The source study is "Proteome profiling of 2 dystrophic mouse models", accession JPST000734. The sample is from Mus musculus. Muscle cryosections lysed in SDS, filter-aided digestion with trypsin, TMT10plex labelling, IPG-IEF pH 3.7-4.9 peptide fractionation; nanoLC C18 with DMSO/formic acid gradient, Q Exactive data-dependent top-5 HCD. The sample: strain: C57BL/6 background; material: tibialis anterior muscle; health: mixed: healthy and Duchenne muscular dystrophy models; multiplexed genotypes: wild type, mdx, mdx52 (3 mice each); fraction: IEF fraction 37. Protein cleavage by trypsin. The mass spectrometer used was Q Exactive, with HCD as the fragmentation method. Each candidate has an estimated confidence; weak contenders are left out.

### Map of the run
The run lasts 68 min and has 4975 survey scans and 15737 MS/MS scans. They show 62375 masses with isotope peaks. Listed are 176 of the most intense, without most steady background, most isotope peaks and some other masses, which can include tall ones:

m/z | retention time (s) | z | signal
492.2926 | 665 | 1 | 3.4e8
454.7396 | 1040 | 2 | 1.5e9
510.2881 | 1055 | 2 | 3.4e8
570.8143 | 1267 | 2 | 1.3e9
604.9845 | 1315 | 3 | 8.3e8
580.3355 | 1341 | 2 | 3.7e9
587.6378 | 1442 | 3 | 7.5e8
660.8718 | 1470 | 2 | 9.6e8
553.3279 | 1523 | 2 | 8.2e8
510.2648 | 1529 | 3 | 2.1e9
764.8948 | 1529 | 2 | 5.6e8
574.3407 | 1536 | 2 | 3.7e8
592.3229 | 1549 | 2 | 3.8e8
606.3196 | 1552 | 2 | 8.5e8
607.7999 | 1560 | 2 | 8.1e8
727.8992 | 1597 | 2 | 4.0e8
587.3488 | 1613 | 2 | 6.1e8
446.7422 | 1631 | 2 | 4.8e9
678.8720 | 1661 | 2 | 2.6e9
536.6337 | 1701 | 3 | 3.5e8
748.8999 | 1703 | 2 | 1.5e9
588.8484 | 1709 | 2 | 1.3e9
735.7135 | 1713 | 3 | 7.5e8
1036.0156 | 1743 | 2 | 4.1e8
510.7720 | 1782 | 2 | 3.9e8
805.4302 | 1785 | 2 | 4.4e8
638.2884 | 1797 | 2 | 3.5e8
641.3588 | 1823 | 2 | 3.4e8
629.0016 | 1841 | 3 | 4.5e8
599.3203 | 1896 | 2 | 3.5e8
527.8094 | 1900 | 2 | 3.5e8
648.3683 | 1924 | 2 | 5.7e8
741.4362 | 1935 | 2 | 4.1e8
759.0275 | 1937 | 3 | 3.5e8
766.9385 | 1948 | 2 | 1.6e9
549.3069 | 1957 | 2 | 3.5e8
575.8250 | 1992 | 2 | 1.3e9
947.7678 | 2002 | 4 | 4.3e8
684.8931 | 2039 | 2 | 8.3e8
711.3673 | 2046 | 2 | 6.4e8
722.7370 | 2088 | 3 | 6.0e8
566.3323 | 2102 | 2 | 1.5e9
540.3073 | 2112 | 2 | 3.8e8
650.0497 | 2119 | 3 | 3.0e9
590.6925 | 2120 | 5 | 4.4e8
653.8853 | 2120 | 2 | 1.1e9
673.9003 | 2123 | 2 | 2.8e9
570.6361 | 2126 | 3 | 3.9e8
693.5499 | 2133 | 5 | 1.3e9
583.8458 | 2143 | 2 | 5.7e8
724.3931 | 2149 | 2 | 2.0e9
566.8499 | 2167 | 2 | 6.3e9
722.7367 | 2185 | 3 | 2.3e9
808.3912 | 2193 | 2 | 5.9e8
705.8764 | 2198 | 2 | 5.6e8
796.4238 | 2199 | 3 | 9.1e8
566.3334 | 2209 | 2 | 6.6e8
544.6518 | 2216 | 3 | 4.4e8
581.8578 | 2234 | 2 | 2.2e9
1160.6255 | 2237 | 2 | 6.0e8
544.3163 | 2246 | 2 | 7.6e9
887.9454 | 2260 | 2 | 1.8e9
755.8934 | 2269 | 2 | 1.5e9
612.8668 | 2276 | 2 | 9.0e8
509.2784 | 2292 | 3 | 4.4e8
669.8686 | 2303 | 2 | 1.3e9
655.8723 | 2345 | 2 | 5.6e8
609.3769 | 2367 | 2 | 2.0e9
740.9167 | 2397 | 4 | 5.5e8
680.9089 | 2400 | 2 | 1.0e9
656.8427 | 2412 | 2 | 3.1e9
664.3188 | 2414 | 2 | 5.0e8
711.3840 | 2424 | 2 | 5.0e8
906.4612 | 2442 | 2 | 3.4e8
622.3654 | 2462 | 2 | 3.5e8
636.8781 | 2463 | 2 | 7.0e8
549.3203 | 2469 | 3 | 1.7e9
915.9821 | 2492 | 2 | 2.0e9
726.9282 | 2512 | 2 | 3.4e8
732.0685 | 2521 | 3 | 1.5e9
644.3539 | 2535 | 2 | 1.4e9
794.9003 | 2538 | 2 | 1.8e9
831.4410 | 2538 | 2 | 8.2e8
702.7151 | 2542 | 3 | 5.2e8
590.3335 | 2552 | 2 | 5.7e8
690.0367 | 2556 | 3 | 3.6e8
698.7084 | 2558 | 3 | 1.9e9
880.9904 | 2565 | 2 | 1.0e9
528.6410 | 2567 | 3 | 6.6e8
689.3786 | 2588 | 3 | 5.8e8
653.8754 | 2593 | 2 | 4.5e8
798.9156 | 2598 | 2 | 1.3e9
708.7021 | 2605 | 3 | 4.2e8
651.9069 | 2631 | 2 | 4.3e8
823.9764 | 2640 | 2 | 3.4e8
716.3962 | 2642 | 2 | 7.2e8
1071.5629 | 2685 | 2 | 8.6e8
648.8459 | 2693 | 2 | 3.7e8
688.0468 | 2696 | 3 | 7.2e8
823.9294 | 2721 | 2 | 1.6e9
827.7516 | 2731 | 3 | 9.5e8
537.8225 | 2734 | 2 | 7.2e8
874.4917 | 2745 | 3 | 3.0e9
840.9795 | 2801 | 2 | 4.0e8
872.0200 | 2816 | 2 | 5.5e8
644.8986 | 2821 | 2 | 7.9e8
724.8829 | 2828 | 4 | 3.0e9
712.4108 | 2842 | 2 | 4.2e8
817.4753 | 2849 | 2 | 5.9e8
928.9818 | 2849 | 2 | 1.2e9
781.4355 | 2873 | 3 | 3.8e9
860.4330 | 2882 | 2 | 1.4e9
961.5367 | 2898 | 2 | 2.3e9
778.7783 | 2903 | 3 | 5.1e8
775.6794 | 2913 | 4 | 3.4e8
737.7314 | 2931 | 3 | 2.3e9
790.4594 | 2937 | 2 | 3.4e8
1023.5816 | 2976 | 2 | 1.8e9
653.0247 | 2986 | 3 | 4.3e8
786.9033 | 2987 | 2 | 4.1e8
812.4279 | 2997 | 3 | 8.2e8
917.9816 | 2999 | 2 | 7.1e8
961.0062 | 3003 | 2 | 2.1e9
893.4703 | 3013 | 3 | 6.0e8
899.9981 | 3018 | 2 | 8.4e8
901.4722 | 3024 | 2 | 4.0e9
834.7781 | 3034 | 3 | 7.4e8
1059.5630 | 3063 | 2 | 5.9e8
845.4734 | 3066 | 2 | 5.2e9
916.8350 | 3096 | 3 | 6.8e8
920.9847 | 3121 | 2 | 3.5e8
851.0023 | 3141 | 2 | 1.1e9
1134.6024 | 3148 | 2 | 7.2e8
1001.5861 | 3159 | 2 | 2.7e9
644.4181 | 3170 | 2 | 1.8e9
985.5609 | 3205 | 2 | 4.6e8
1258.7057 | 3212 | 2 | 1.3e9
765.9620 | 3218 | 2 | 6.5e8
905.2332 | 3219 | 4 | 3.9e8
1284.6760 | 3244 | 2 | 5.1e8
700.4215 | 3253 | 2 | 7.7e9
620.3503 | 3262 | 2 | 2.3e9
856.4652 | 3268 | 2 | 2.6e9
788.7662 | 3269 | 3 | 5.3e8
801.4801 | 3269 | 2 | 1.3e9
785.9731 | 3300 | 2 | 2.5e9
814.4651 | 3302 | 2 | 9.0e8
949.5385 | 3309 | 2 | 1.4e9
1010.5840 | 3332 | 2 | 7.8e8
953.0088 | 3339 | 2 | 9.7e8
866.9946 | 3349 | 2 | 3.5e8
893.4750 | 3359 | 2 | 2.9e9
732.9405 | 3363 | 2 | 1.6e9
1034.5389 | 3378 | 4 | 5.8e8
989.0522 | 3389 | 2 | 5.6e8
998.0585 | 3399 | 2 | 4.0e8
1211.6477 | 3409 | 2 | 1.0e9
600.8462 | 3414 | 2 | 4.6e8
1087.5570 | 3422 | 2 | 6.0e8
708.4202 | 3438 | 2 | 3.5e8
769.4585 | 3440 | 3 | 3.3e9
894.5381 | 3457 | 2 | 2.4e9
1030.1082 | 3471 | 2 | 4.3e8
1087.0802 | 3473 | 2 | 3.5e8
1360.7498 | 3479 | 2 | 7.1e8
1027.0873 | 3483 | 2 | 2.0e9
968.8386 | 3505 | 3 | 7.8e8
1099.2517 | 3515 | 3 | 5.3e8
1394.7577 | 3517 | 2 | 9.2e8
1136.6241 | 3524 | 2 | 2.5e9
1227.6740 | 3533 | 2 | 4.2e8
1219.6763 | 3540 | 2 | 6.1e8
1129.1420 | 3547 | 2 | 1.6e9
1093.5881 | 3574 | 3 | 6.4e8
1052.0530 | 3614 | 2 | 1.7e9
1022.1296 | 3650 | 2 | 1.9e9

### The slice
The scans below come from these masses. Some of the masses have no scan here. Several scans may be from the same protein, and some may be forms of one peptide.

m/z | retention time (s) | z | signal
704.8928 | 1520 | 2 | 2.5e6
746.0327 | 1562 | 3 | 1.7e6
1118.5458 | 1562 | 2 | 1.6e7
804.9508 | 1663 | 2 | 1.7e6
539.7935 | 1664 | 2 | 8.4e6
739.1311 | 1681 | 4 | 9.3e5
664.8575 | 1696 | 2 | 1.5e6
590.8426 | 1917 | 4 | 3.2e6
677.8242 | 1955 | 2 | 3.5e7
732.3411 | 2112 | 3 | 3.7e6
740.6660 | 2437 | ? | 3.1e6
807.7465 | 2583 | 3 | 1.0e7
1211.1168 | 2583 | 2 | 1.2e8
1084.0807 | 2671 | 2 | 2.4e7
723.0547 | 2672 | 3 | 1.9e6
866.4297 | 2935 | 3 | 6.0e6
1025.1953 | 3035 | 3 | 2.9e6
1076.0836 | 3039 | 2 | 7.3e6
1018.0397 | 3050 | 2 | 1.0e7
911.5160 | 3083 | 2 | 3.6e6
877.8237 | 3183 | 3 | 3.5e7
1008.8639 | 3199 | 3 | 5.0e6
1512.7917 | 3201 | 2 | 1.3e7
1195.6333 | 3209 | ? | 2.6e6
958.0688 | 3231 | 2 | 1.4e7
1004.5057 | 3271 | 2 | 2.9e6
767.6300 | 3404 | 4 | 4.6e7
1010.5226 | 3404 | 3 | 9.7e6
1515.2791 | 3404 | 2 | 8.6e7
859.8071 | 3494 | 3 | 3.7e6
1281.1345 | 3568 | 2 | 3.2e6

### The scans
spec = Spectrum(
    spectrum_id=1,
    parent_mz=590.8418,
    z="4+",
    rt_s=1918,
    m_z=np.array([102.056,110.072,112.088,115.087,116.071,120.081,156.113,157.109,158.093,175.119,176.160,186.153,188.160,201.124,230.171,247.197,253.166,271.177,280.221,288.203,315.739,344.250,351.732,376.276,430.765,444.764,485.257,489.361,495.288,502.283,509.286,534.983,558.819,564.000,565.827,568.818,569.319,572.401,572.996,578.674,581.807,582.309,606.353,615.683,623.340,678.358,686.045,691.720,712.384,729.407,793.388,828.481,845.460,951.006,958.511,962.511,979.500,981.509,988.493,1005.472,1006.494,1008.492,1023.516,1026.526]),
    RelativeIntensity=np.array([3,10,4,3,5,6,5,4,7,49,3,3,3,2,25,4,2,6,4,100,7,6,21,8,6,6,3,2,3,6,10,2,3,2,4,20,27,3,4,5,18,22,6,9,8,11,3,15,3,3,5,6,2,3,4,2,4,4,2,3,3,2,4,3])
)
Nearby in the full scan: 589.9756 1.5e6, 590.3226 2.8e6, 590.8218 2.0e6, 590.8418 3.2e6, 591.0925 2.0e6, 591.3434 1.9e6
Fragment matches: 102.056 (imm. E), 112.088 (imm. R-NH3), 157.109 (y1-H2O), 158.093 (y1-NH3), 175.119 (y1), 230.171 (tag ion), 271.177 (y2-NH3), 288.203 (y2), 351.732 (b2²⁺), 444.764 (b4²⁺), 509.286 (b5²⁺), 534.983 (b8³⁺), 565.827 (b6²⁺), 572.996 (b9³⁺), 615.683 (b10³⁺), 623.340 (b7²⁺), 691.720 (b12³⁺)
Possible peptides: {"[TMT6plex]-K[TMT6plex]DGEEIDK[TMT6plex]NQIN[Deamidated]IR": "almost certain"}
Protein: Myosin-binding protein C, slow-type (Mybpc1, Q6P6L5)

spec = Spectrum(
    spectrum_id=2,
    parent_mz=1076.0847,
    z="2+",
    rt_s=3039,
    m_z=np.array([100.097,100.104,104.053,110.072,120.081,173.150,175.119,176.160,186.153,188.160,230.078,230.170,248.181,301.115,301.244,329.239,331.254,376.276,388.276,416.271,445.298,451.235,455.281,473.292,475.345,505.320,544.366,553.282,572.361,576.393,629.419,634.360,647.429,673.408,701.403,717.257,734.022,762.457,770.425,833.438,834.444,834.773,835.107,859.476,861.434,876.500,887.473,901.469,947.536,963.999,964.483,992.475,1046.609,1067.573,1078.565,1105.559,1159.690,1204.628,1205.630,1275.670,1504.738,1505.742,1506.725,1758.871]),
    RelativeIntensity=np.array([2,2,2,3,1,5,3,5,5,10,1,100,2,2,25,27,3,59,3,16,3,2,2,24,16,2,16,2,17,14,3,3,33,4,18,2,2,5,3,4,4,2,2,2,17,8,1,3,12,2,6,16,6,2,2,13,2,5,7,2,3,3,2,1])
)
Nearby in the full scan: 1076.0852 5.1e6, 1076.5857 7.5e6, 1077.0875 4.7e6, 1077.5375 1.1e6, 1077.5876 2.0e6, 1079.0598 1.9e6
Fragment matches: 104.053 (imm. M), 230.078 (int ND), 230.170 (tag ion), 301.115 (int AND), 301.244 (a1), 329.239 (b1), 376.276 (y1), 388.276 (a2), 416.271 (b2), 445.298 (a3), 455.281 (b3-H2O), 473.292 (b3), 475.345 (y2), 544.366 (a4), 572.361 (b4), 576.393 (y3), 629.419 (y4-H2O), 647.429 (y4), 673.408 (a5), 701.403 (b5), 762.457 (y5), 833.438 (a6), 834.444 (a6 isotope), 859.476 (y6-NH3), 861.434 (b6), 876.500 (y6), 947.536 (y7), 964.483 (a7), 992.475 (b7), 1046.609 (y8), 1067.573 (parent-NH3²⁺), 1105.559 (b8), 1159.690 (y9), 1204.628 (b9), 1205.630 (b9 isotope), 1275.670 (b10), 1504.738 (b12), 1505.742 (b12 isotope), 1758.871 (b15-NH3)
Possible peptides: {"[TMT6plex]-VSGVEC[Carbamidomethyl]MIVANDATVK[TMT6plex]": "almost certain"}
Protein: Methylcrotonoyl-CoA carboxylase beta chain, mitochondrial (Mccc2, Q3ULD5)

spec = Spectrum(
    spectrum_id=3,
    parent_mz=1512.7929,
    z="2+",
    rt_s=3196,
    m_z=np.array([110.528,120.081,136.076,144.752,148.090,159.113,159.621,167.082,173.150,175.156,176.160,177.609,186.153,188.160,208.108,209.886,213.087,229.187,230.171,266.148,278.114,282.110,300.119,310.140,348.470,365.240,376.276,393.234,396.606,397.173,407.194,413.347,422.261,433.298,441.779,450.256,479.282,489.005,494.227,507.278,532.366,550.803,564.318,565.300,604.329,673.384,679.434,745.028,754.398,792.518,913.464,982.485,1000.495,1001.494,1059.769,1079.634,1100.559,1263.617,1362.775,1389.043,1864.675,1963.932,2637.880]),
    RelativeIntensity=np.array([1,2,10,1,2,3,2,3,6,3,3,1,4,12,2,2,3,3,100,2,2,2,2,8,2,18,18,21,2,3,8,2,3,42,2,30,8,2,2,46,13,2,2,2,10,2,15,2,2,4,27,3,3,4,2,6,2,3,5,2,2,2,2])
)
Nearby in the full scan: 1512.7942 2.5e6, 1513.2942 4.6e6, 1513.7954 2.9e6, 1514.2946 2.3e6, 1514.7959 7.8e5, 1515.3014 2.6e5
Fragment matches: 120.081 (imm. F), 136.076 (imm. Y), 213.087 (int PD), 230.171 (tag ion), 282.110 (int PDS-H2O), 300.119 (int PDS), 310.140 (int PPD), 365.240 (a1), 376.276 (y1), 393.234 (b1), 397.173 (int PPDS), 407.194 (int PPPD), 422.261 (a2), 433.298 (y2), 450.256 (b2), 479.282 (a3), 494.227 (int PPPDS), 507.278 (b3), 532.366 (y3), 604.329 (b4), 679.434 (y4), 792.518 (y5), 913.464 (b7), 982.485 (b8-H2O), 1000.495 (b8), 1001.494 (b8 isotope), 1079.634 (y8), 1362.775 (y11)
Possible peptides: {"[TMT6plex]-YGGPPPDSVYSGQQPSVGTEIFVGK[TMT6plex]": "almost certain"}
Protein: Heterogeneous nuclear ribonucleoprotein Q (Syncrip, Q7TMK9)

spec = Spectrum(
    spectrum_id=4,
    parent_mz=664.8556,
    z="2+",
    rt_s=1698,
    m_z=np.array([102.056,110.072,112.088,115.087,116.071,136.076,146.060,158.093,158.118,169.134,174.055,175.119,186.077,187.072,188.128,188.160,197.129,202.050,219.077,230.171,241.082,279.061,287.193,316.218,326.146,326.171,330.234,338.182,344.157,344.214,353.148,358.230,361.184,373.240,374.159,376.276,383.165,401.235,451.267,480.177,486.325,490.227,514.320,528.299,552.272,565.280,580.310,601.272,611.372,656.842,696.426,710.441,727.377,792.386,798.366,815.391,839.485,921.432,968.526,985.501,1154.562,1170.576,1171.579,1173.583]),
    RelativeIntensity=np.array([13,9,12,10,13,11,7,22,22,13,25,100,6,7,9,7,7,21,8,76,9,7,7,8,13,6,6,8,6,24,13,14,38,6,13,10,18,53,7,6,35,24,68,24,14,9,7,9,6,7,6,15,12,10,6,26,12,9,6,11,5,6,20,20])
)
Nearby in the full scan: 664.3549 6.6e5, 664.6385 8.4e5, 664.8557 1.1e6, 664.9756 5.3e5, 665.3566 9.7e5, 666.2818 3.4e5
Fragment matches: 102.056 (imm. E), 112.088 (imm. R-NH3), 158.093 (y1-NH3), 169.134 (int PV-CO), 175.119 (y1), 187.072 (int EG), 197.129 (int PV), 230.171 (tag ion), 316.218 (a1), 326.171 (int PVQ[Deamidated]), 344.157 (y3-NH3), 344.214 (b1), 361.184 (y3), 373.240 (a2), 401.235 (b2), 486.325 (a3), 490.227 (y4), 514.320 (b3), 611.372 (b4), 710.441 (b5), 798.366 (y7-NH3), 815.391 (y7), 839.485 (b6), 968.526 (b7), 985.501 (y9)
Possible peptides: {"[TMT6plex]-NGLPVQ[Deamidated]EGER": "almost certain"}
Protein: Myosin-binding protein C, slow-type (Mybpc1, Q6P6L5)

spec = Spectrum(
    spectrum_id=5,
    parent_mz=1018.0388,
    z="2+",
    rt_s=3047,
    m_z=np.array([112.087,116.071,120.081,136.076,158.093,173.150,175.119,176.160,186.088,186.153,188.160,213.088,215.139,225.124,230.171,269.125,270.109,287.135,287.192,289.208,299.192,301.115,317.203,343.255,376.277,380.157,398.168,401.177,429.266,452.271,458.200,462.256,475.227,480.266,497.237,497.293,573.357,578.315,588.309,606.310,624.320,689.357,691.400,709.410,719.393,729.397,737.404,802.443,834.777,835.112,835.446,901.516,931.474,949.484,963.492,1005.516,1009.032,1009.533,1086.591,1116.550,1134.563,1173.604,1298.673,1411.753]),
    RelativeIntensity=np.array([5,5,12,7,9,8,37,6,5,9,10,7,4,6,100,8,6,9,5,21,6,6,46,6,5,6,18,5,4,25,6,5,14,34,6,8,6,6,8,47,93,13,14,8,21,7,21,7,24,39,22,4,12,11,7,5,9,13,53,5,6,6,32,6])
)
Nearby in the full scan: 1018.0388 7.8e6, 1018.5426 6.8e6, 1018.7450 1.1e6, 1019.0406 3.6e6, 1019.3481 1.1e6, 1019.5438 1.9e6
Fragment matches: none made
Possible peptides: unidentified

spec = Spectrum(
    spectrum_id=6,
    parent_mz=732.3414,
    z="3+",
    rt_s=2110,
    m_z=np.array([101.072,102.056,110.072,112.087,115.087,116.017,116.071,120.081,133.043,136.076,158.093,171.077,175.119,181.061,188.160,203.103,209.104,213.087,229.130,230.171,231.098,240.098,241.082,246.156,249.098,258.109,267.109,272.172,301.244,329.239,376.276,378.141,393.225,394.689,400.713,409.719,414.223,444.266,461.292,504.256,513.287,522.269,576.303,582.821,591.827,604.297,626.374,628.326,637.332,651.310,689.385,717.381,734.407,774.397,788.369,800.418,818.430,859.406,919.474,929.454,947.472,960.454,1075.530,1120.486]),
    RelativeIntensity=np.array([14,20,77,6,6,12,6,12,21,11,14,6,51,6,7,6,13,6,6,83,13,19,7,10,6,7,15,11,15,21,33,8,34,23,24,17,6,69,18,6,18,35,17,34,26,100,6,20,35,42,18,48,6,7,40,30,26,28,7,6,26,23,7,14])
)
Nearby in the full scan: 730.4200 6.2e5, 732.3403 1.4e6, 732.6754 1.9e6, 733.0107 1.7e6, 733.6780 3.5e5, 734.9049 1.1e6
Fragment matches: 101.072 (imm. Q), 102.056 (imm. E), 110.072 (imm. H), 112.087 (imm. R-NH3), 120.081 (imm. F), 133.043 (imm. C(cam)), 158.093 (y1-NH3), 175.119 (y1), 203.103 (int TE-CO), 209.104 (int AH), 213.087 (int TE-H2O), 229.130 (y2-NH3), 230.171 (tag ion), 231.098 (int TE), 240.098 (int EQ-H2O), 246.156 (y2), 249.098 (int HE-H2O), 258.109 (int EQ), 267.109 (int HE), 301.244 (a1), 329.239 (b1), 393.225 (y3), 394.689 (y6²⁺), 444.266 (b2), 504.256 (y4-H2O), 522.269 (y4), 576.303 (a3), 604.297 (b3), 651.310 (y5), 689.385 (a4), 717.381 (b4), 788.369 (y6), 800.418 (b5-H2O), 818.430 (b5), 859.406 (y7), 919.474 (a6), 929.454 (b6-H2O), 947.472 (b6), 960.454 (y8), 1075.530 (b7), 1120.486 (y9)
Possible peptides: {"[TMT6plex]-VDC[Carbamidomethyl]LTEQC[Carbamidomethyl]TAHEEFAR": "almost certain"}
Protein: Coiled-coil domain-containing protein 141 (Ccdc141, E9Q8Q6)

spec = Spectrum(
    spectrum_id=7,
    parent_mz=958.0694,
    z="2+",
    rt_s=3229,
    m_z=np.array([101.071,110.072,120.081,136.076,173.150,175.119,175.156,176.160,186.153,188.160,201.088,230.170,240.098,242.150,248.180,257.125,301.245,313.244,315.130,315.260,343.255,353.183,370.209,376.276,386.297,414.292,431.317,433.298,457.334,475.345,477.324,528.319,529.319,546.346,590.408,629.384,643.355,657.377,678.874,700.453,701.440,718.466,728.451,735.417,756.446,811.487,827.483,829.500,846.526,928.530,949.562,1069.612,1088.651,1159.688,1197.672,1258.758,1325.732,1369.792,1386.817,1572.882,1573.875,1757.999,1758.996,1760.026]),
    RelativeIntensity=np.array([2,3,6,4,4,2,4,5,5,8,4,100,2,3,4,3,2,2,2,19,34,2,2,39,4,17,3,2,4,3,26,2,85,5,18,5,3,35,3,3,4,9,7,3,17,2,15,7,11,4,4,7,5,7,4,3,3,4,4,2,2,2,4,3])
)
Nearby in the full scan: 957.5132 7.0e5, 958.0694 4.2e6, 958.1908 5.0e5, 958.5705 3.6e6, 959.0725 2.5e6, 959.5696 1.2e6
Fragment matches: 101.071 (imm. Q), 201.088 (int AE), 230.170 (tag ion), 242.150 (int IQ), 257.125 (int QQ), 315.130 (int ADQ), 315.260 (a1), 343.255 (b1), 370.209 (int IQQ), 376.276 (y1), 386.297 (a2), 414.292 (b2), 477.324 (y2), 529.319 (b3), 590.408 (y3), 629.384 (a4), 657.377 (b4), 700.453 (y4-H2O), 701.440 (y4-NH3), 718.466 (y4), 728.451 (a5), 756.446 (b5), 827.483 (b6), 829.500 (y5-NH3), 846.526 (y5), 949.562 (parent-NH3²⁺), 1069.612 (b8), 1088.651 (y7), 1159.688 (y8), 1197.672 (b9), 1258.758 (y9), 1325.732 (b10), 1369.792 (y10-NH3), 1386.817 (y10), 1572.882 (y12), 1573.875 (y12 isotope)
Possible peptides: {"[TMT6plex]-LADQVAEIQQLTK[TMT6plex]": "almost certain"}
Protein: Rho guanine nucleotide exchange factor 10-like protein (Arhgef10l, A2AWP8)

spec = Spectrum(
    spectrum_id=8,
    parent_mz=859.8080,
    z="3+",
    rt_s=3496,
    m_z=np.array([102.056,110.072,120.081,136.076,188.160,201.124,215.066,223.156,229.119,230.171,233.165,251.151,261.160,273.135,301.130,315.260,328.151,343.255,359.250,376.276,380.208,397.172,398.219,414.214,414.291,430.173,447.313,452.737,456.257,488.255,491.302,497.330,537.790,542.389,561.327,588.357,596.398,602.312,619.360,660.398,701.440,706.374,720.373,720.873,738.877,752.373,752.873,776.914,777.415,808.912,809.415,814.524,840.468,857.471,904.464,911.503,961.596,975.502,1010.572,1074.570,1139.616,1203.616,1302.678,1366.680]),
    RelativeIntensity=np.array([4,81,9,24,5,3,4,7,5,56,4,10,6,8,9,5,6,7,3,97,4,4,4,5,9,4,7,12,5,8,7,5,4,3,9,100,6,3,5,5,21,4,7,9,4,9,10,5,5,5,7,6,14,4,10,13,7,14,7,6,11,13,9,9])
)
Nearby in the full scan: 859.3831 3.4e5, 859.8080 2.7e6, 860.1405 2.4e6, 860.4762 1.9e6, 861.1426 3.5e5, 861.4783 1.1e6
Fragment matches: 102.056 (imm. E), 110.072 (imm. H), 120.081 (imm. F), 136.076 (imm. Y), 201.124 (int VE-CO), 223.156 (int HL-CO), 229.119 (int VE), 230.171 (tag ion), 233.165 (int LF-CO), 251.151 (int HL), 261.160 (int LF), 273.135 (int YH-CO), 301.130 (int YH), 315.260 (a1), 343.255 (b1), 359.250 (y1-NH3), 376.276 (y1), 398.219 (int HLF), 414.214 (int YHL), 414.291 (b2), 430.173 (int EYH), 491.302 (y2), 497.330 (b3-CH4SO), 561.327 (b3), 588.357 (y3), 596.398 (b4-CH4SO), 660.398 (b4), 701.440 (y4), 752.373 (b11²⁺), 752.873 (b11²⁺ isotope), 808.912 (b12²⁺), 809.415 (b12²⁺ isotope), 814.524 (y5), 840.468 (b6-CH4SO), 904.464 (b6), 911.503 (b7-CH4SO), 961.596 (y6), 975.502 (b7), 1010.572 (b8-CH4SO), 1074.570 (b8), 1139.616 (b9-CH4SO), 1203.616 (b9), 1302.678 (b10-CH4SO), 1366.680 (b10)
Possible peptides: {"[TMT6plex]-LAM[Oxidation]VEDAVEYHLFLIPDK[TMT6plex]": "almost certain"}
Protein: Protein ecdysoneless homolog (Ecd, Q9CS74)

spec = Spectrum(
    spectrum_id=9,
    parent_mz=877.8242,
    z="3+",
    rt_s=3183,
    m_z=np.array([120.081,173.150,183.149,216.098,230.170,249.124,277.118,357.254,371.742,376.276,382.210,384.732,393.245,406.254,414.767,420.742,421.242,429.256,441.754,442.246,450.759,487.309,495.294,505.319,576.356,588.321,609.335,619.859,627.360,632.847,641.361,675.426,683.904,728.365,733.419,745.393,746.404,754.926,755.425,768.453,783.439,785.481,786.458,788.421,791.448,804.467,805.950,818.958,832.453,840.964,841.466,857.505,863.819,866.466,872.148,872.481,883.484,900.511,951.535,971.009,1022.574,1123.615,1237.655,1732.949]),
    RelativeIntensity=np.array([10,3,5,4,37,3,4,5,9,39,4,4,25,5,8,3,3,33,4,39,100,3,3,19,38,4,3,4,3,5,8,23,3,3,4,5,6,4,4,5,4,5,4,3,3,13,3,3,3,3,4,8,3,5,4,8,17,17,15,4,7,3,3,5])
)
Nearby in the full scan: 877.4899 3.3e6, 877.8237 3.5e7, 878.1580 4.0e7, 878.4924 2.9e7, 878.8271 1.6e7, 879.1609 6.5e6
Fragment matches: 120.081 (imm. F), 230.170 (tag ion), 371.742 (b4²⁺), 376.276 (y1), 420.742 (b5-NH3²⁺), 421.242 (b5-NH3²⁺ isotope), 429.256 (b5²⁺), 487.309 (y2-H2O), 505.319 (y2), 576.356 (y3), 588.321 (int K[TMT6plex]DD), 675.426 (y4), 786.458 (y5-H2O), 804.467 (y5), 832.453 (b13-NH3²⁺), 840.964 (b13²⁺), 841.466 (b13²⁺ isotope), 857.505 (b5), 872.148 (parent-NH3³⁺), 872.481 (parent-NH3³⁺ isotope), 951.535 (y6), 1022.574 (y7)
Possible peptides: {"LRK[TMT6plex]DDPVTNLNNAFEVAEK[TMT6plex]": "almost certain"}
Protein: Alpha-actinin-4 (Actn4, P57780)

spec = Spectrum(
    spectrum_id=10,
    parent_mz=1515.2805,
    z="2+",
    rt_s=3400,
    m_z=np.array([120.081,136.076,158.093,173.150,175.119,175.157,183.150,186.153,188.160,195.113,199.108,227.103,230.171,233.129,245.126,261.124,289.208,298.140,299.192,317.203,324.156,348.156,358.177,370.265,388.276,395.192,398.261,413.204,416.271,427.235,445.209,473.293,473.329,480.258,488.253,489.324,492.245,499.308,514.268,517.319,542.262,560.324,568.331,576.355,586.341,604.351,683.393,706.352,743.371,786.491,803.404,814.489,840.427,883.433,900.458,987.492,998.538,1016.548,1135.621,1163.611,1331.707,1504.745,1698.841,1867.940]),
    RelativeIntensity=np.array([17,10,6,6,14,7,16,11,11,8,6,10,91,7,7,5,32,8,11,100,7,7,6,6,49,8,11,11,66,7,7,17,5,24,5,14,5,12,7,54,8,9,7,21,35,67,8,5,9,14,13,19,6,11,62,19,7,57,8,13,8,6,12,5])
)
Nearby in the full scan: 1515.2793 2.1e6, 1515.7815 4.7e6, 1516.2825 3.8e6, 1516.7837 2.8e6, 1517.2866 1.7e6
Fragment matches: 120.081 (imm. F), 136.076 (imm. Y), 158.093 (y1-NH3), 175.119 (y1), 195.113 (int PP), 199.108 (int PE-CO), 227.103 (int PE), 230.171 (tag ion), 233.129 (int PY-CO), 245.126 (y2-NH3), 261.124 (int PY), 289.208 (a1), 298.140 (int PEA), 317.203 (b1), 324.156 (int PPE), 348.156 (int PYS), 358.177 (int PPY), 388.276 (a2), 395.192 (int PPEA), 398.261 (b2-H2O), 413.204 (int PISD), 416.271 (b2), 445.209 (int PPYS), 480.258 (y4), 489.324 (a3), 492.245 (int PPPEA), 499.308 (b3-H2O), 517.319 (b3), 542.262 (int PPPYS), 576.355 (a4), 586.341 (b4-H2O), 604.351 (b4), 683.393 (b5-H2O), 706.352 (y6), 786.491 (a6), 803.404 (y7), 814.489 (b6), 883.433 (y8-NH3), 900.458 (y8), 987.492 (y9), 998.538 (b8-H2O), 1016.548 (b8), 1135.621 (a9), 1163.611 (b9), 1331.707 (b11), 1504.745 (y14), 1698.841 (y16)
Possible peptides: {"[TMT6plex]-SVTSPISDFPAPPPYSAVSPPPEAFSR": "almost certain"}
Protein: Synaptopodin-2 (Synpo2, Q91YE8)

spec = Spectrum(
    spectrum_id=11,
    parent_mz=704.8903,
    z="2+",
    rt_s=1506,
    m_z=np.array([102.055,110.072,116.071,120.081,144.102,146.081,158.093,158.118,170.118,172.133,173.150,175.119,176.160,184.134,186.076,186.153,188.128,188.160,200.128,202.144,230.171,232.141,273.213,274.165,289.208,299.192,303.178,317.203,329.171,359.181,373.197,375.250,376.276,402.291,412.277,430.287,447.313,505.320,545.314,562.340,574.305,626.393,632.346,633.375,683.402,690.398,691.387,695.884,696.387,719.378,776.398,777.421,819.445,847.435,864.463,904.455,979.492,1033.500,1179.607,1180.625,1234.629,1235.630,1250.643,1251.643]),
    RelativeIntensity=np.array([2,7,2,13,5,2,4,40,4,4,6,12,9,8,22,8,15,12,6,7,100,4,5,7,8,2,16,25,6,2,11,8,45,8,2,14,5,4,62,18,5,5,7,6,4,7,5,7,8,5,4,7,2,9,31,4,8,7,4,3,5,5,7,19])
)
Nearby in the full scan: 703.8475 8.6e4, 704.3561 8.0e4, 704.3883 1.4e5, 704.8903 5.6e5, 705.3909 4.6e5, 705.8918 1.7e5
Fragment matches: 102.055 (imm. E), 230.171 (tag ion), 289.208 (a1), 317.203 (b1), 376.276 (y1), 402.291 (a2), 412.277 (b2-H2O), 430.287 (b2), 505.320 (y2), 545.314 (b3), 562.340 (y3), 632.346 (b4), 633.375 (y4), 690.398 (y5), 691.387 (a5), 695.884 (parent-H2O²⁺), 696.387 (parent-H2O²⁺ isotope), 719.378 (b5), 776.398 (b6), 819.445 (a7), 847.435 (b7), 864.463 (y7), 904.455 (b8), 979.492 (y8), 1033.500 (b9)
Possible peptides: {"[TMT6plex]-SLDSSGAGEK[TMT6plex]": "almost certain"}
Protein: Bcl-2-like protein 13 (Bcl2l13, P59017)

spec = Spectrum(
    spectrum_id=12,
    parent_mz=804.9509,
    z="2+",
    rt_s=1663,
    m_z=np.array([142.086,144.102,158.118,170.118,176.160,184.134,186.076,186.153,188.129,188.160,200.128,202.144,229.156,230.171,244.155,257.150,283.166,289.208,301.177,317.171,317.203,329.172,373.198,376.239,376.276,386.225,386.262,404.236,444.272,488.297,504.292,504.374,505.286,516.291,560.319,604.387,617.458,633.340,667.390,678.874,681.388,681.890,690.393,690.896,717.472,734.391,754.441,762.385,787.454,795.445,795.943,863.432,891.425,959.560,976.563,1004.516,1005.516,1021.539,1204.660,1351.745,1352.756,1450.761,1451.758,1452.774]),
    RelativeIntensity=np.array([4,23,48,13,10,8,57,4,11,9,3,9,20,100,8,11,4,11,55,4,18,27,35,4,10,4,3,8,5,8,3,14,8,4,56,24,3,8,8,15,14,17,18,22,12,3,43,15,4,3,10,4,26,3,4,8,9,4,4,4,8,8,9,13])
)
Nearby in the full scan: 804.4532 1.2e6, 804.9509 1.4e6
Fragment matches: 230.171 (tag ion), 289.208 (a1), 317.203 (b1), 376.239 (a2), 376.276 (y1), 386.225 (b2-H2O), 404.236 (b2), 505.286 (b3), 604.387 (y2), 633.340 (b4), 717.472 (y3), 734.391 (a5), 762.385 (b5), 795.445 (parent-H2O²⁺), 795.943 (parent-NH3²⁺), 863.432 (a6), 891.425 (b6), 1004.516 (b7), 1005.516 (b7 isotope), 1204.660 (y7)
Possible peptides: {"[TMT6plex]-SSTQEEIK[Succinyl]K[TMT6plex] isolated at M+1": "highly likely"}
Protein: Cofilin-2 (Cfl2, P45591)

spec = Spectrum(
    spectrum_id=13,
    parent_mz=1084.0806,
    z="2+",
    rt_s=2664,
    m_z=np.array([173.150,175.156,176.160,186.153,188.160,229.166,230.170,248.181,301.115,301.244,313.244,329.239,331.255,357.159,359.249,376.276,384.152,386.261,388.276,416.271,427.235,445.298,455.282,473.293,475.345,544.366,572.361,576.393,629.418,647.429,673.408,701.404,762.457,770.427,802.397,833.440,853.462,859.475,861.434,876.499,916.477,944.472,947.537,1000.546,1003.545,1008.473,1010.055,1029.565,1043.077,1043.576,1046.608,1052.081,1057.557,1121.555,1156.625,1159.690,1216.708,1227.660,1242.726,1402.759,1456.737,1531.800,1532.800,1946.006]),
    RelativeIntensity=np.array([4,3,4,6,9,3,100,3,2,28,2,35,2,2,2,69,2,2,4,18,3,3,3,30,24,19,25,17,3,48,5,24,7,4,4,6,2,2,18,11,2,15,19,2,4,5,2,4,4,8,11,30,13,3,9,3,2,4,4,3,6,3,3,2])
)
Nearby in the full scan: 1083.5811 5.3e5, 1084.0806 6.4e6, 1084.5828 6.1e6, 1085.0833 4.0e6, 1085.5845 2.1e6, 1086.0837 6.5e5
Against scan 2, the neutral mass is about 15.99 Da heavier. The peaks in common include that scan's y2, y3, y4, y5, y6, y7, y8 and y9. Moved by the same mass: scan 2's b7 to 1008.473, b8 to 1121.555.
Fragment matches: 230.170 (tag ion), 301.115 (int AND), 301.244 (a1), 329.239 (b1), 359.249 (y1-NH3), 376.276 (y1), 388.276 (a2), 416.271 (b2), 445.298 (a3), 455.282 (b3-H2O), 473.293 (b3), 475.345 (y2), 544.366 (a4), 572.361 (b4), 576.393 (y3), 629.418 (y4-H2O), 647.429 (y4), 673.408 (a5), 701.404 (b5), 762.457 (y5), 833.440 (a6), 859.475 (y6-NH3), 861.434 (b6), 876.499 (y6), 944.472 (b7-CH4SO), 947.537 (y7), 1008.473 (b7), 1046.608 (y8), 1052.081 (parent-CH4SO²⁺), 1057.557 (b8-CH4SO), 1121.555 (b8), 1156.625 (b9-CH4SO), 1159.690 (y9), 1227.660 (b10-CH4SO), 1242.726 (y10-CH4SO), 1402.759 (y11-CH4SO), 1456.737 (b12-CH4SO), 1531.800 (y12-CH4SO), 1532.800 (y12-CH4SO isotope)
Possible peptides: {"[TMT6plex]-VSGVEC[Carbamidomethyl]M[Oxidation]IVANDATVK[TMT6plex]": "almost certain"}
Protein: Methylcrotonoyl-CoA carboxylase beta chain, mitochondrial (Mccc2, Q3ULD5)

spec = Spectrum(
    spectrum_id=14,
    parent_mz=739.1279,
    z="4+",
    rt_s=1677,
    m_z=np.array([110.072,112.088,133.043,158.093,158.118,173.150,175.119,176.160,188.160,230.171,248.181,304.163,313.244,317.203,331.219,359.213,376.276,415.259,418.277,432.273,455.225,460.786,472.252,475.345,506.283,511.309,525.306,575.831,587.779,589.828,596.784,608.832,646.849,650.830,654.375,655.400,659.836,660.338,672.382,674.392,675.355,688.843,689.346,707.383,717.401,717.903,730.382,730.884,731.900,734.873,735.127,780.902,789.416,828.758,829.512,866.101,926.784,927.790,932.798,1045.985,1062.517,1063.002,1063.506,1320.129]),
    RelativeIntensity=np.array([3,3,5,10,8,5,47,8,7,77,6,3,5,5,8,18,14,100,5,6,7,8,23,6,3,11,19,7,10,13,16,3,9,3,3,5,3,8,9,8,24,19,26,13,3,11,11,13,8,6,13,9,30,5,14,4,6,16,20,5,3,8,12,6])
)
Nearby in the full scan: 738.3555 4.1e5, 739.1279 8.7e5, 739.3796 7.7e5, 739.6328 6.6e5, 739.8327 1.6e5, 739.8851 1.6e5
Fragment matches: 112.088 (imm. R-NH3), 133.043 (imm. C(cam)), 158.093 (y1-NH3), 175.119 (y1), 230.171 (tag ion), 304.163 (y2), 331.219 (a1), 359.213 (b1), 415.259 (y5²⁺), 432.273 (b3²⁺), 455.225 (y4-NH3), 460.786 (b4²⁺), 472.252 (y4), 506.283 (b2), 525.306 (b5²⁺), 589.828 (b6²⁺), 608.832 (y9²⁺), 646.849 (b7²⁺), 655.400 (int K[TMT6plex]PAE), 675.355 (b8²⁺), 688.843 (y10²⁺), 689.346 (y10²⁺ isotope), 731.900 (b9²⁺), 734.873 (parent-NH3⁴⁺), 735.127 (parent-NH3⁴⁺ isotope), 780.902 (b10-NH3²⁺), 789.416 (b10²⁺), 829.512 (y5), 1045.985 (y17²⁺), 1063.002 (b15²⁺), 1063.506 (b15²⁺ isotope)
Possible peptides: {"[TMT6plex]-EFK[TMT6plex]GEENGIDC[Carbamidomethyl]SQGDK[TMT6plex]PAER": "almost certain"}
Protein: Ubiquitin-associated protein 2 (Ubap2, Q91VX2)

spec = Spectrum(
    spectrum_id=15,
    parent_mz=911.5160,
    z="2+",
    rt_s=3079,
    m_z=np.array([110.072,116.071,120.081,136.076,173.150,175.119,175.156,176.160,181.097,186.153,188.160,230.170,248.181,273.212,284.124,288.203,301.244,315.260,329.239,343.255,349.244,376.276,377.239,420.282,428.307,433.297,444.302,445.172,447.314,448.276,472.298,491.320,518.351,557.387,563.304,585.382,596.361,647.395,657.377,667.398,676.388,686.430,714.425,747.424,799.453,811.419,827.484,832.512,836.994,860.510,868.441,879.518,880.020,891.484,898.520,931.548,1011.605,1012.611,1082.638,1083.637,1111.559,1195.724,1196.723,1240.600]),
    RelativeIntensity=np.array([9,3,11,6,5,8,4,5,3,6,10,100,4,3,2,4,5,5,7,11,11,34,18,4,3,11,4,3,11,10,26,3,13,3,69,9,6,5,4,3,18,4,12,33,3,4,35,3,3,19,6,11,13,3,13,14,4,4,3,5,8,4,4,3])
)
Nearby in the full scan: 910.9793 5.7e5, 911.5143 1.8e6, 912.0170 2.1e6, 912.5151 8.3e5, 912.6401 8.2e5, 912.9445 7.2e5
Fragment matches: 120.081 (imm. F), 230.170 (tag ion), 349.244 (a1), 376.276 (y1), 377.239 (b1), 420.282 (a2), 447.314 (y2), 448.276 (b2), 518.351 (y3), 563.304 (b3), 647.395 (y4), 676.388 (b4), 747.424 (b5), 827.484 (y6-CH4SO), 832.512 (a6), 860.510 (b6), 879.518 (parent-CH4SO²⁺), 880.020 (parent-CH4SO²⁺ isotope), 891.484 (y6), 898.520 (y7-CH4SO), 931.548 (b7), 1011.605 (y8-CH4SO), 1012.611 (y8-CH4SO isotope), 1082.638 (y9-CH4SO), 1083.637 (y9-CH4SO isotope), 1195.724 (y10-CH4SO), 1196.723 (y10-CH4SO isotope)
Possible peptides: {"[TMT6plex]-FADIALAPM[Oxidation]EAAK[TMT6plex]": "highly likely", "[TMT6plex]-FADIALAP[Oxidation]MEAAK[TMT6plex]": "less likely"}
Same sequence; the site is what is uncertain.
Protein: Solute carrier family 25 member 3 (Slc25a3, Q8VEM8)

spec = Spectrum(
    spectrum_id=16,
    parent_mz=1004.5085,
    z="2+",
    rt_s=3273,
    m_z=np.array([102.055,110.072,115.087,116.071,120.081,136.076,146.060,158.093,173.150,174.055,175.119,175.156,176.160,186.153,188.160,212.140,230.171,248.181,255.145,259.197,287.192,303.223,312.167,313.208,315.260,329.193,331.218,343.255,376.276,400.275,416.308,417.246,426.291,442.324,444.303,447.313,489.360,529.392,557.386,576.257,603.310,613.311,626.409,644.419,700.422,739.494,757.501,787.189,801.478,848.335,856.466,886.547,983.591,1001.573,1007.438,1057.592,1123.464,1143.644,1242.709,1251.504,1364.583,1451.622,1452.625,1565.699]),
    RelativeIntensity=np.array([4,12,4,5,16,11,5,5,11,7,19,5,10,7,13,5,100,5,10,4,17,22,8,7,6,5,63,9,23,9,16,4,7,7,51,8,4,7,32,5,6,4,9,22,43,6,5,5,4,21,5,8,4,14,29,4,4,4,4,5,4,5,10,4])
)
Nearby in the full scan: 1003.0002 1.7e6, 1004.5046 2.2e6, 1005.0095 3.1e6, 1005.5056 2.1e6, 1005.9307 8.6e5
Fragment matches: 102.055 (imm. E), 158.093 (y1-NH3), 175.119 (y1), 230.171 (tag ion), 255.145 (y2-NH3), 303.223 (a1), 312.167 (y3-NH3), 329.193 (y3), 331.218 (b1), 416.308 (a2), 426.291 (b2-H2O), 444.303 (b2), 529.392 (a3), 557.386 (b3), 576.257 (y5), 626.409 (b4-H2O), 644.419 (b4), 739.494 (b5-H2O), 757.501 (b5), 848.335 (y7-NH3), 886.547 (b6), 1001.573 (b7), 1007.438 (y9), 1143.644 (b9), 1251.504 (y11), 1364.583 (y12), 1451.622 (y13)
Possible peptides: {"[TMT6plex]-TLLSLEDAAW[Dioxidation]ASC[Carbamidomethyl]GPR": "highly likely"}
Protein: Rho guanine nucleotide exchange factor 10-like protein (Arhgef10l, A2AWP8)

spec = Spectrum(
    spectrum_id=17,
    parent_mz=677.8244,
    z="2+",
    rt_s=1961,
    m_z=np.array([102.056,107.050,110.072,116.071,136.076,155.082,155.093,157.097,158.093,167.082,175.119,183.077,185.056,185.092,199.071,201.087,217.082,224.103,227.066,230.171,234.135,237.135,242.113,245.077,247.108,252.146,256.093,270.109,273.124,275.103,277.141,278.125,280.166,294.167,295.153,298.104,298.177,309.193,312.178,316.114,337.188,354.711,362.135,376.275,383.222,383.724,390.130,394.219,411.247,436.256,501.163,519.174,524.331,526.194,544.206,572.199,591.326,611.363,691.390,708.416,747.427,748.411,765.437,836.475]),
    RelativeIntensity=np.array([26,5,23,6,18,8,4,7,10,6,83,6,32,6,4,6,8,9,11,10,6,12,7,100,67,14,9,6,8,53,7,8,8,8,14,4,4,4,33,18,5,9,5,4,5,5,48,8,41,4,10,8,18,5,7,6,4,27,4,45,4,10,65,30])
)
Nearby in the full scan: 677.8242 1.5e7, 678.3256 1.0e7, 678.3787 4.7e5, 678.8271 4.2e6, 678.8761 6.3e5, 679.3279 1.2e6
Fragment matches: none made
Possible peptides: unassigned

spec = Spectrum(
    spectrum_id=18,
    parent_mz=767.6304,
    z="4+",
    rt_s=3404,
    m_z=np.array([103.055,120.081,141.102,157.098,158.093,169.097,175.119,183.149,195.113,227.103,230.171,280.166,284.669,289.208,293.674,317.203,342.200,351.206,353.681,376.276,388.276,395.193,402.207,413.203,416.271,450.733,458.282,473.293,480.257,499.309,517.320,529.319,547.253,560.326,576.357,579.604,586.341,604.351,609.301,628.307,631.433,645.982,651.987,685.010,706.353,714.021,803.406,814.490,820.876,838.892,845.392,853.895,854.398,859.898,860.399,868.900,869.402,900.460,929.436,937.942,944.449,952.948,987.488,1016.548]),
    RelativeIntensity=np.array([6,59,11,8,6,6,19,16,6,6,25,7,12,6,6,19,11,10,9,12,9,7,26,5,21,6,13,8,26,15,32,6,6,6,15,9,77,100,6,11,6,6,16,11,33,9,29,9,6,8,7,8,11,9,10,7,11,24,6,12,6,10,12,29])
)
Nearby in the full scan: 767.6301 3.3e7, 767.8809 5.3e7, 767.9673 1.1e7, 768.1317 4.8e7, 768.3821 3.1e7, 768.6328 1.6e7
Fragment matches: none made
Possible peptides: no peptide assigned

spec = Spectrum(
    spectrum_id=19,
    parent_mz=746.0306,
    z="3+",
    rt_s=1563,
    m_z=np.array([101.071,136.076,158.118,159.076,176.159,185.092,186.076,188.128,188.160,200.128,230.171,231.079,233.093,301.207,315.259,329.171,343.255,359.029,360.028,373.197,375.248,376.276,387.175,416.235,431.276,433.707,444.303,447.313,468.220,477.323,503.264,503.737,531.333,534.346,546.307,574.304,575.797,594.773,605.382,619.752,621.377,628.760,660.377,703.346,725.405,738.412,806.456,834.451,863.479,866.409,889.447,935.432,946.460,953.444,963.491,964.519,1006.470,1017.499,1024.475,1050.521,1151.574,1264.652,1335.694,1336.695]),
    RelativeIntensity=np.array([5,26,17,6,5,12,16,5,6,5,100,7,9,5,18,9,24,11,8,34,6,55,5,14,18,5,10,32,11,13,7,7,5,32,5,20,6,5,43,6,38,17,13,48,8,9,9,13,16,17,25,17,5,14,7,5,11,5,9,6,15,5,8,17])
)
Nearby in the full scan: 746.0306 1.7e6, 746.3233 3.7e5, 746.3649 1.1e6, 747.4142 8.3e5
Fragment matches: 101.071 (imm. Q), 136.076 (imm. Y), 230.171 (tag ion), 301.207 (b1), 376.276 (y1), 416.235 (b2), 447.313 (y2), 503.264 (b3), 534.346 (y3), 546.307 (a4), 574.304 (b4), 621.377 (y4), 703.346 (b5), 806.456 (y6), 863.479 (y7), 866.409 (b6), 935.432 (b7-H2O), 953.444 (b7), 964.519 (y8), 1006.470 (b8-H2O), 1024.475 (b8)
Possible peptides: {"[TMT6plex]-ADSAEYSAM[Oxidation]TTGGQSSAK[TMT6plex]": "almost certain"}
Protein: Myosin-binding protein C, slow-type (Mybpc1, Q6P6L5)

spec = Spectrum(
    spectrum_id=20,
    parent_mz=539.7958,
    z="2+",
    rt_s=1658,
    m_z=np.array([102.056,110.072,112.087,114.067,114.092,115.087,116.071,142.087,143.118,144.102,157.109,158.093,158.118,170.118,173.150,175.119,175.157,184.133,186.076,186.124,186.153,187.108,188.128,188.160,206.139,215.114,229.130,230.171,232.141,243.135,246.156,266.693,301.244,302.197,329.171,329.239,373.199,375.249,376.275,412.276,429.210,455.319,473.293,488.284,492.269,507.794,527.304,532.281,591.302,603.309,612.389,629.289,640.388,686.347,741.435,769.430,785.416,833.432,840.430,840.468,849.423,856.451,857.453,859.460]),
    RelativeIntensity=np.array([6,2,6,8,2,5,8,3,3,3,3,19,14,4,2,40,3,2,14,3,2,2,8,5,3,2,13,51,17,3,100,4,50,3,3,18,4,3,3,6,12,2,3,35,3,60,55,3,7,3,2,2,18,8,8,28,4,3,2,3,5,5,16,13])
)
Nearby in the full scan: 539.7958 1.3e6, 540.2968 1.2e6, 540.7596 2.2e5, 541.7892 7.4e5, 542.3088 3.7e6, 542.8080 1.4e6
Fragment matches: 102.056 (imm. E), 112.087 (imm. R-NH3), 157.109 (y1-H2O), 158.093 (y1-NH3), 175.119 (y1), 229.130 (y2-NH3), 230.171 (tag ion), 246.156 (y2), 301.244 (a1), 329.239 (b1), 412.276 (b2-CH4SO), 488.284 (y4), 507.794 (parent-CH4SO²⁺), 527.304 (b3-CH4SO), 591.302 (b3), 603.309 (y5), 640.388 (b4-CH4SO), 686.347 (y6-CH4SO), 769.430 (b5-CH4SO), 833.432 (b5), 840.468 (b6-CH4SO)
Possible peptides: {"[TMT6plex]-VM[Oxidation]DLEAR": "highly likely"}
Protein: NHL repeat-containing protein 2 (Nhlrc2, Q8BZW8)

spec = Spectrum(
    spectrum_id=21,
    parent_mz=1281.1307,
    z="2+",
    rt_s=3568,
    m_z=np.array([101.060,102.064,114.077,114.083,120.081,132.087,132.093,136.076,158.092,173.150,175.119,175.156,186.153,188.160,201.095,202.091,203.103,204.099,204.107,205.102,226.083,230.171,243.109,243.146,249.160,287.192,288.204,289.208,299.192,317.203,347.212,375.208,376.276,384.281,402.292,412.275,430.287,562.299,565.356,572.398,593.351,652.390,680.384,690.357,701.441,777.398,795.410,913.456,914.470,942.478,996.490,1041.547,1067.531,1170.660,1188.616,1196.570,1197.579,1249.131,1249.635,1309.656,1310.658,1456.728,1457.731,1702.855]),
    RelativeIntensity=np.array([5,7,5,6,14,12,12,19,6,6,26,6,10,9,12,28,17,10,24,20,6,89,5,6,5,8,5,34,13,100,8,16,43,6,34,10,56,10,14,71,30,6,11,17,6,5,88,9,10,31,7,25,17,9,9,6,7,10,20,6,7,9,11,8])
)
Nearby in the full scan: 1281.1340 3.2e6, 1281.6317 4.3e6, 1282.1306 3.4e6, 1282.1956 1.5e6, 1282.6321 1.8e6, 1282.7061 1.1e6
Fragment matches: 120.081 (imm. F), 136.076 (imm. Y), 158.092 (y1-NH3), 175.119 (y1), 230.171 (tag ion), 243.109 (int NQ), 288.204 (y2), 289.208 (a1), 317.203 (b1), 402.292 (a2), 412.275 (b2-H2O), 430.287 (b2), 565.356 (a3), 593.351 (b3), 652.390 (a4), 680.384 (b4), 777.398 (b5-H2O), 795.410 (b5), 913.456 (y7), 942.478 (b6), 996.490 (y8-CH4SO), 1041.547 (b7), 1067.531 (y9-CH4SO), 1188.616 (b8), 1196.570 (y10-CH4SO), 1197.579 (y10-CH4SO isotope), 1249.131 (parent-CH4SO²⁺), 1249.635 (parent-CH4SO²⁺ isotope), 1309.656 (y11-CH4SO), 1310.658 (y11-CH4SO isotope), 1456.728 (y12-CH4SO), 1457.731 (y12-CH4SO isotope), 1702.855 (y14-CH4SO)
Possible peptides: {"[TMT6plex]-SIYSDFVFLEAM[Oxidation]YNQGYIR": "almost certain"}
Protein: NADH dehydrogenase [ubiquinone] 1 alpha subcomplex subunit 10, mitochondrial (Ndufa10, Q99LC3)

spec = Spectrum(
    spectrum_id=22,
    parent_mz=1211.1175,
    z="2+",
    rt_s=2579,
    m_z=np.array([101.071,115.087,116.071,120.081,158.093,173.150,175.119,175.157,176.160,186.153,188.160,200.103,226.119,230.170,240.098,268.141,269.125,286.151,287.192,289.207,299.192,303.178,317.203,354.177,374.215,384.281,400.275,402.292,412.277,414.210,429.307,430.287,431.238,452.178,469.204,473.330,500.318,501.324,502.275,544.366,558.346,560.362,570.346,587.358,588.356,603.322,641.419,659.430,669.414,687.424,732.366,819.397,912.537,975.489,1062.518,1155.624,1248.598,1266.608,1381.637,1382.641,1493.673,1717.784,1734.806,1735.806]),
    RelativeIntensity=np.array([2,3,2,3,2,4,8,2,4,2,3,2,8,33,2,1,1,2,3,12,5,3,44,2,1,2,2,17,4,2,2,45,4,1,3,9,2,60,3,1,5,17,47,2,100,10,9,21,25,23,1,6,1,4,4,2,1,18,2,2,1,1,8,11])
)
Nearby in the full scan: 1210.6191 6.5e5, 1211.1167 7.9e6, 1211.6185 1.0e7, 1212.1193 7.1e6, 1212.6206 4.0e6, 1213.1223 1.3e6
Fragment matches: 101.071 (imm. Q), 120.081 (imm. F), 158.093 (y1-NH3), 175.119 (y1), 200.103 (int AQ), 226.119 (int PQ), 230.170 (tag ion), 286.151 (y2-NH3), 289.207 (a1), 303.178 (y2), 317.203 (b1), 354.177 (int PQQ), 374.215 (y3), 402.292 (a2), 412.277 (b2-H2O), 414.210 (y4-NH3), 430.287 (b2), 431.238 (y4), 469.204 (int PQQN[Deamidated]), 473.330 (a3), 501.324 (b3), 502.275 (y5), 560.362 (a4), 570.346 (b4-H2O), 588.356 (b4), 603.322 (y6), 659.430 (a5), 669.414 (b5-H2O), 687.424 (b5), 732.366 (y7), 819.397 (y8), 912.537 (b7), 975.489 (y10), 1062.518 (y11), 1155.624 (b9), 1248.598 (y13-H2O), 1266.608 (y13), 1381.637 (y14), 1382.641 (y14 isotope), 1717.784 (y17-NH3), 1734.806 (y17), 1735.806 (y17 isotope)
Possible peptides: {"[TMT6plex]-SLASVPQQN[Deamidated]GFSGVSETAGAQR": "almost certain"}
Protein: Synaptopodin-2 (Synpo2, Q91YE8)

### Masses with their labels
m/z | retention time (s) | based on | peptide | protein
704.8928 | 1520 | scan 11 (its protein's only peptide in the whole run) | [TMT6plex]-SLDSSGAGEK[TMT6plex] | Bcl2l13 (rests on one peptide)
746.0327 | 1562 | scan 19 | [TMT6plex]-ADSAEYSAM[Oxidation]TTGGQSSAK[TMT6plex] | Mybpc1
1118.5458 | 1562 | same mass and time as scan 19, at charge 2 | [TMT6plex]-ADSAEYSAM[Oxidation]TTGGQSSAK[TMT6plex] | Mybpc1
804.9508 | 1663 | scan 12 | [TMT6plex]-SSTQEEIK[Succinyl]K[TMT6plex] isolated at M+1 | Cfl2
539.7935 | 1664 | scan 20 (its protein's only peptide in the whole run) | [TMT6plex]-VM[Oxidation]DLEAR | Nhlrc2 (rests on one peptide)
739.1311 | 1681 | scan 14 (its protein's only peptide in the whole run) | [TMT6plex]-EFK[TMT6plex]GEENGIDC[Carbamidomethyl]SQGDK[TMT6plex]PAER | Ubap2 (rests on one peptide)
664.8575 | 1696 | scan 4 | [TMT6plex]-NGLPVQ[Deamidated]EGER | Mybpc1
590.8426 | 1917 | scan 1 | [TMT6plex]-K[TMT6plex]DGEEIDK[TMT6plex]NQIN[Deamidated]IR | Mybpc1
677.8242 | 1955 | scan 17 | unassigned | -
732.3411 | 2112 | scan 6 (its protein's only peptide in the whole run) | [TMT6plex]-VDC[Carbamidomethyl]LTEQC[Carbamidomethyl]TAHEEFAR | Ccdc141 (rests on one peptide)
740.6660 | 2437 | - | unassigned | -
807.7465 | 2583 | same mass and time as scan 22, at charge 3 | [TMT6plex]-SLASVPQQN[Deamidated]GFSGVSETAGAQR | Synpo2
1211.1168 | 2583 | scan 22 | [TMT6plex]-SLASVPQQN[Deamidated]GFSGVSETAGAQR | Synpo2
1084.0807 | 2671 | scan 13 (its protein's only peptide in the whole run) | [TMT6plex]-VSGVEC[Carbamidomethyl]M[Oxidation]IVANDATVK[TMT6plex] | Mccc2 (rests on one peptide)
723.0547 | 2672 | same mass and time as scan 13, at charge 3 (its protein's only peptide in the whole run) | [TMT6plex]-VSGVEC[Carbamidomethyl]M[Oxidation]IVANDATVK[TMT6plex] | Mccc2 (rests on one peptide)
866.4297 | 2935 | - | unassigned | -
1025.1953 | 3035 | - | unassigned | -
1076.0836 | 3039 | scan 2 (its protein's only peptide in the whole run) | [TMT6plex]-VSGVEC[Carbamidomethyl]MIVANDATVK[TMT6plex] | Mccc2 (rests on one peptide)
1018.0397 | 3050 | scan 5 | unassigned | -
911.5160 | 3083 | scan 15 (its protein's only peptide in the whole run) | [TMT6plex]-FADIALAPM[Oxidation]EAAK[TMT6plex] (site uncertain) | Slc25a3 (rests on one peptide)
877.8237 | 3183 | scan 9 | LRK[TMT6plex]DDPVTNLNNAFEVAEK[TMT6plex] | Actn4
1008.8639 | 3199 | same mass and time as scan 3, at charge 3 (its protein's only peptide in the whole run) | [TMT6plex]-YGGPPPDSVYSGQQPSVGTEIFVGK[TMT6plex] | Syncrip (rests on one peptide)
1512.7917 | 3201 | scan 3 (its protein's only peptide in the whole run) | [TMT6plex]-YGGPPPDSVYSGQQPSVGTEIFVGK[TMT6plex] | Syncrip (rests on one peptide)
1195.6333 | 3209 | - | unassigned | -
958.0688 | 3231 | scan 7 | [TMT6plex]-LADQVAEIQQLTK[TMT6plex] | Arhgef10l
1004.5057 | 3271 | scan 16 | [TMT6plex]-TLLSLEDAAW[Dioxidation]ASC[Carbamidomethyl]GPR | Arhgef10l
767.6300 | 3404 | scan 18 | unassigned | -
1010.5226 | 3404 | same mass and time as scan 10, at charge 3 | [TMT6plex]-SVTSPISDFPAPPPYSAVSPPPEAFSR | Synpo2
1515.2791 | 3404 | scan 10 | [TMT6plex]-SVTSPISDFPAPPPYSAVSPPPEAFSR | Synpo2
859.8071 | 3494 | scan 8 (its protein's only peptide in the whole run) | [TMT6plex]-LAM[Oxidation]VEDAVEYHLFLIPDK[TMT6plex] | Ecd (rests on one peptide)
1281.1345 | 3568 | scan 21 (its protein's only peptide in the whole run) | [TMT6plex]-SIYSDFVFLEAM[Oxidation]YNQGYIR | Ndufa10 (rests on one peptide)

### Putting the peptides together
- Scans 1, 4 and 19: 3 peptides of Myosin-binding protein C, slow-type (Mybpc1, Q6P6L5). These scans cover residues 409-426, 468-477 and 858-871 of its 1124 residues.
- Scans 7 and 16: 2 peptides of Rho guanine nucleotide exchange factor 10-like protein (Arhgef10l, A2AWP8). These scans cover residues 504-516 and 974-989 of its 1280 residues.
- Scans 10 and 22: 2 peptides of Synaptopodin-2 (Synpo2, Q91YE8). These scans cover residues 552-573 and 600-626 of its 1087 residues.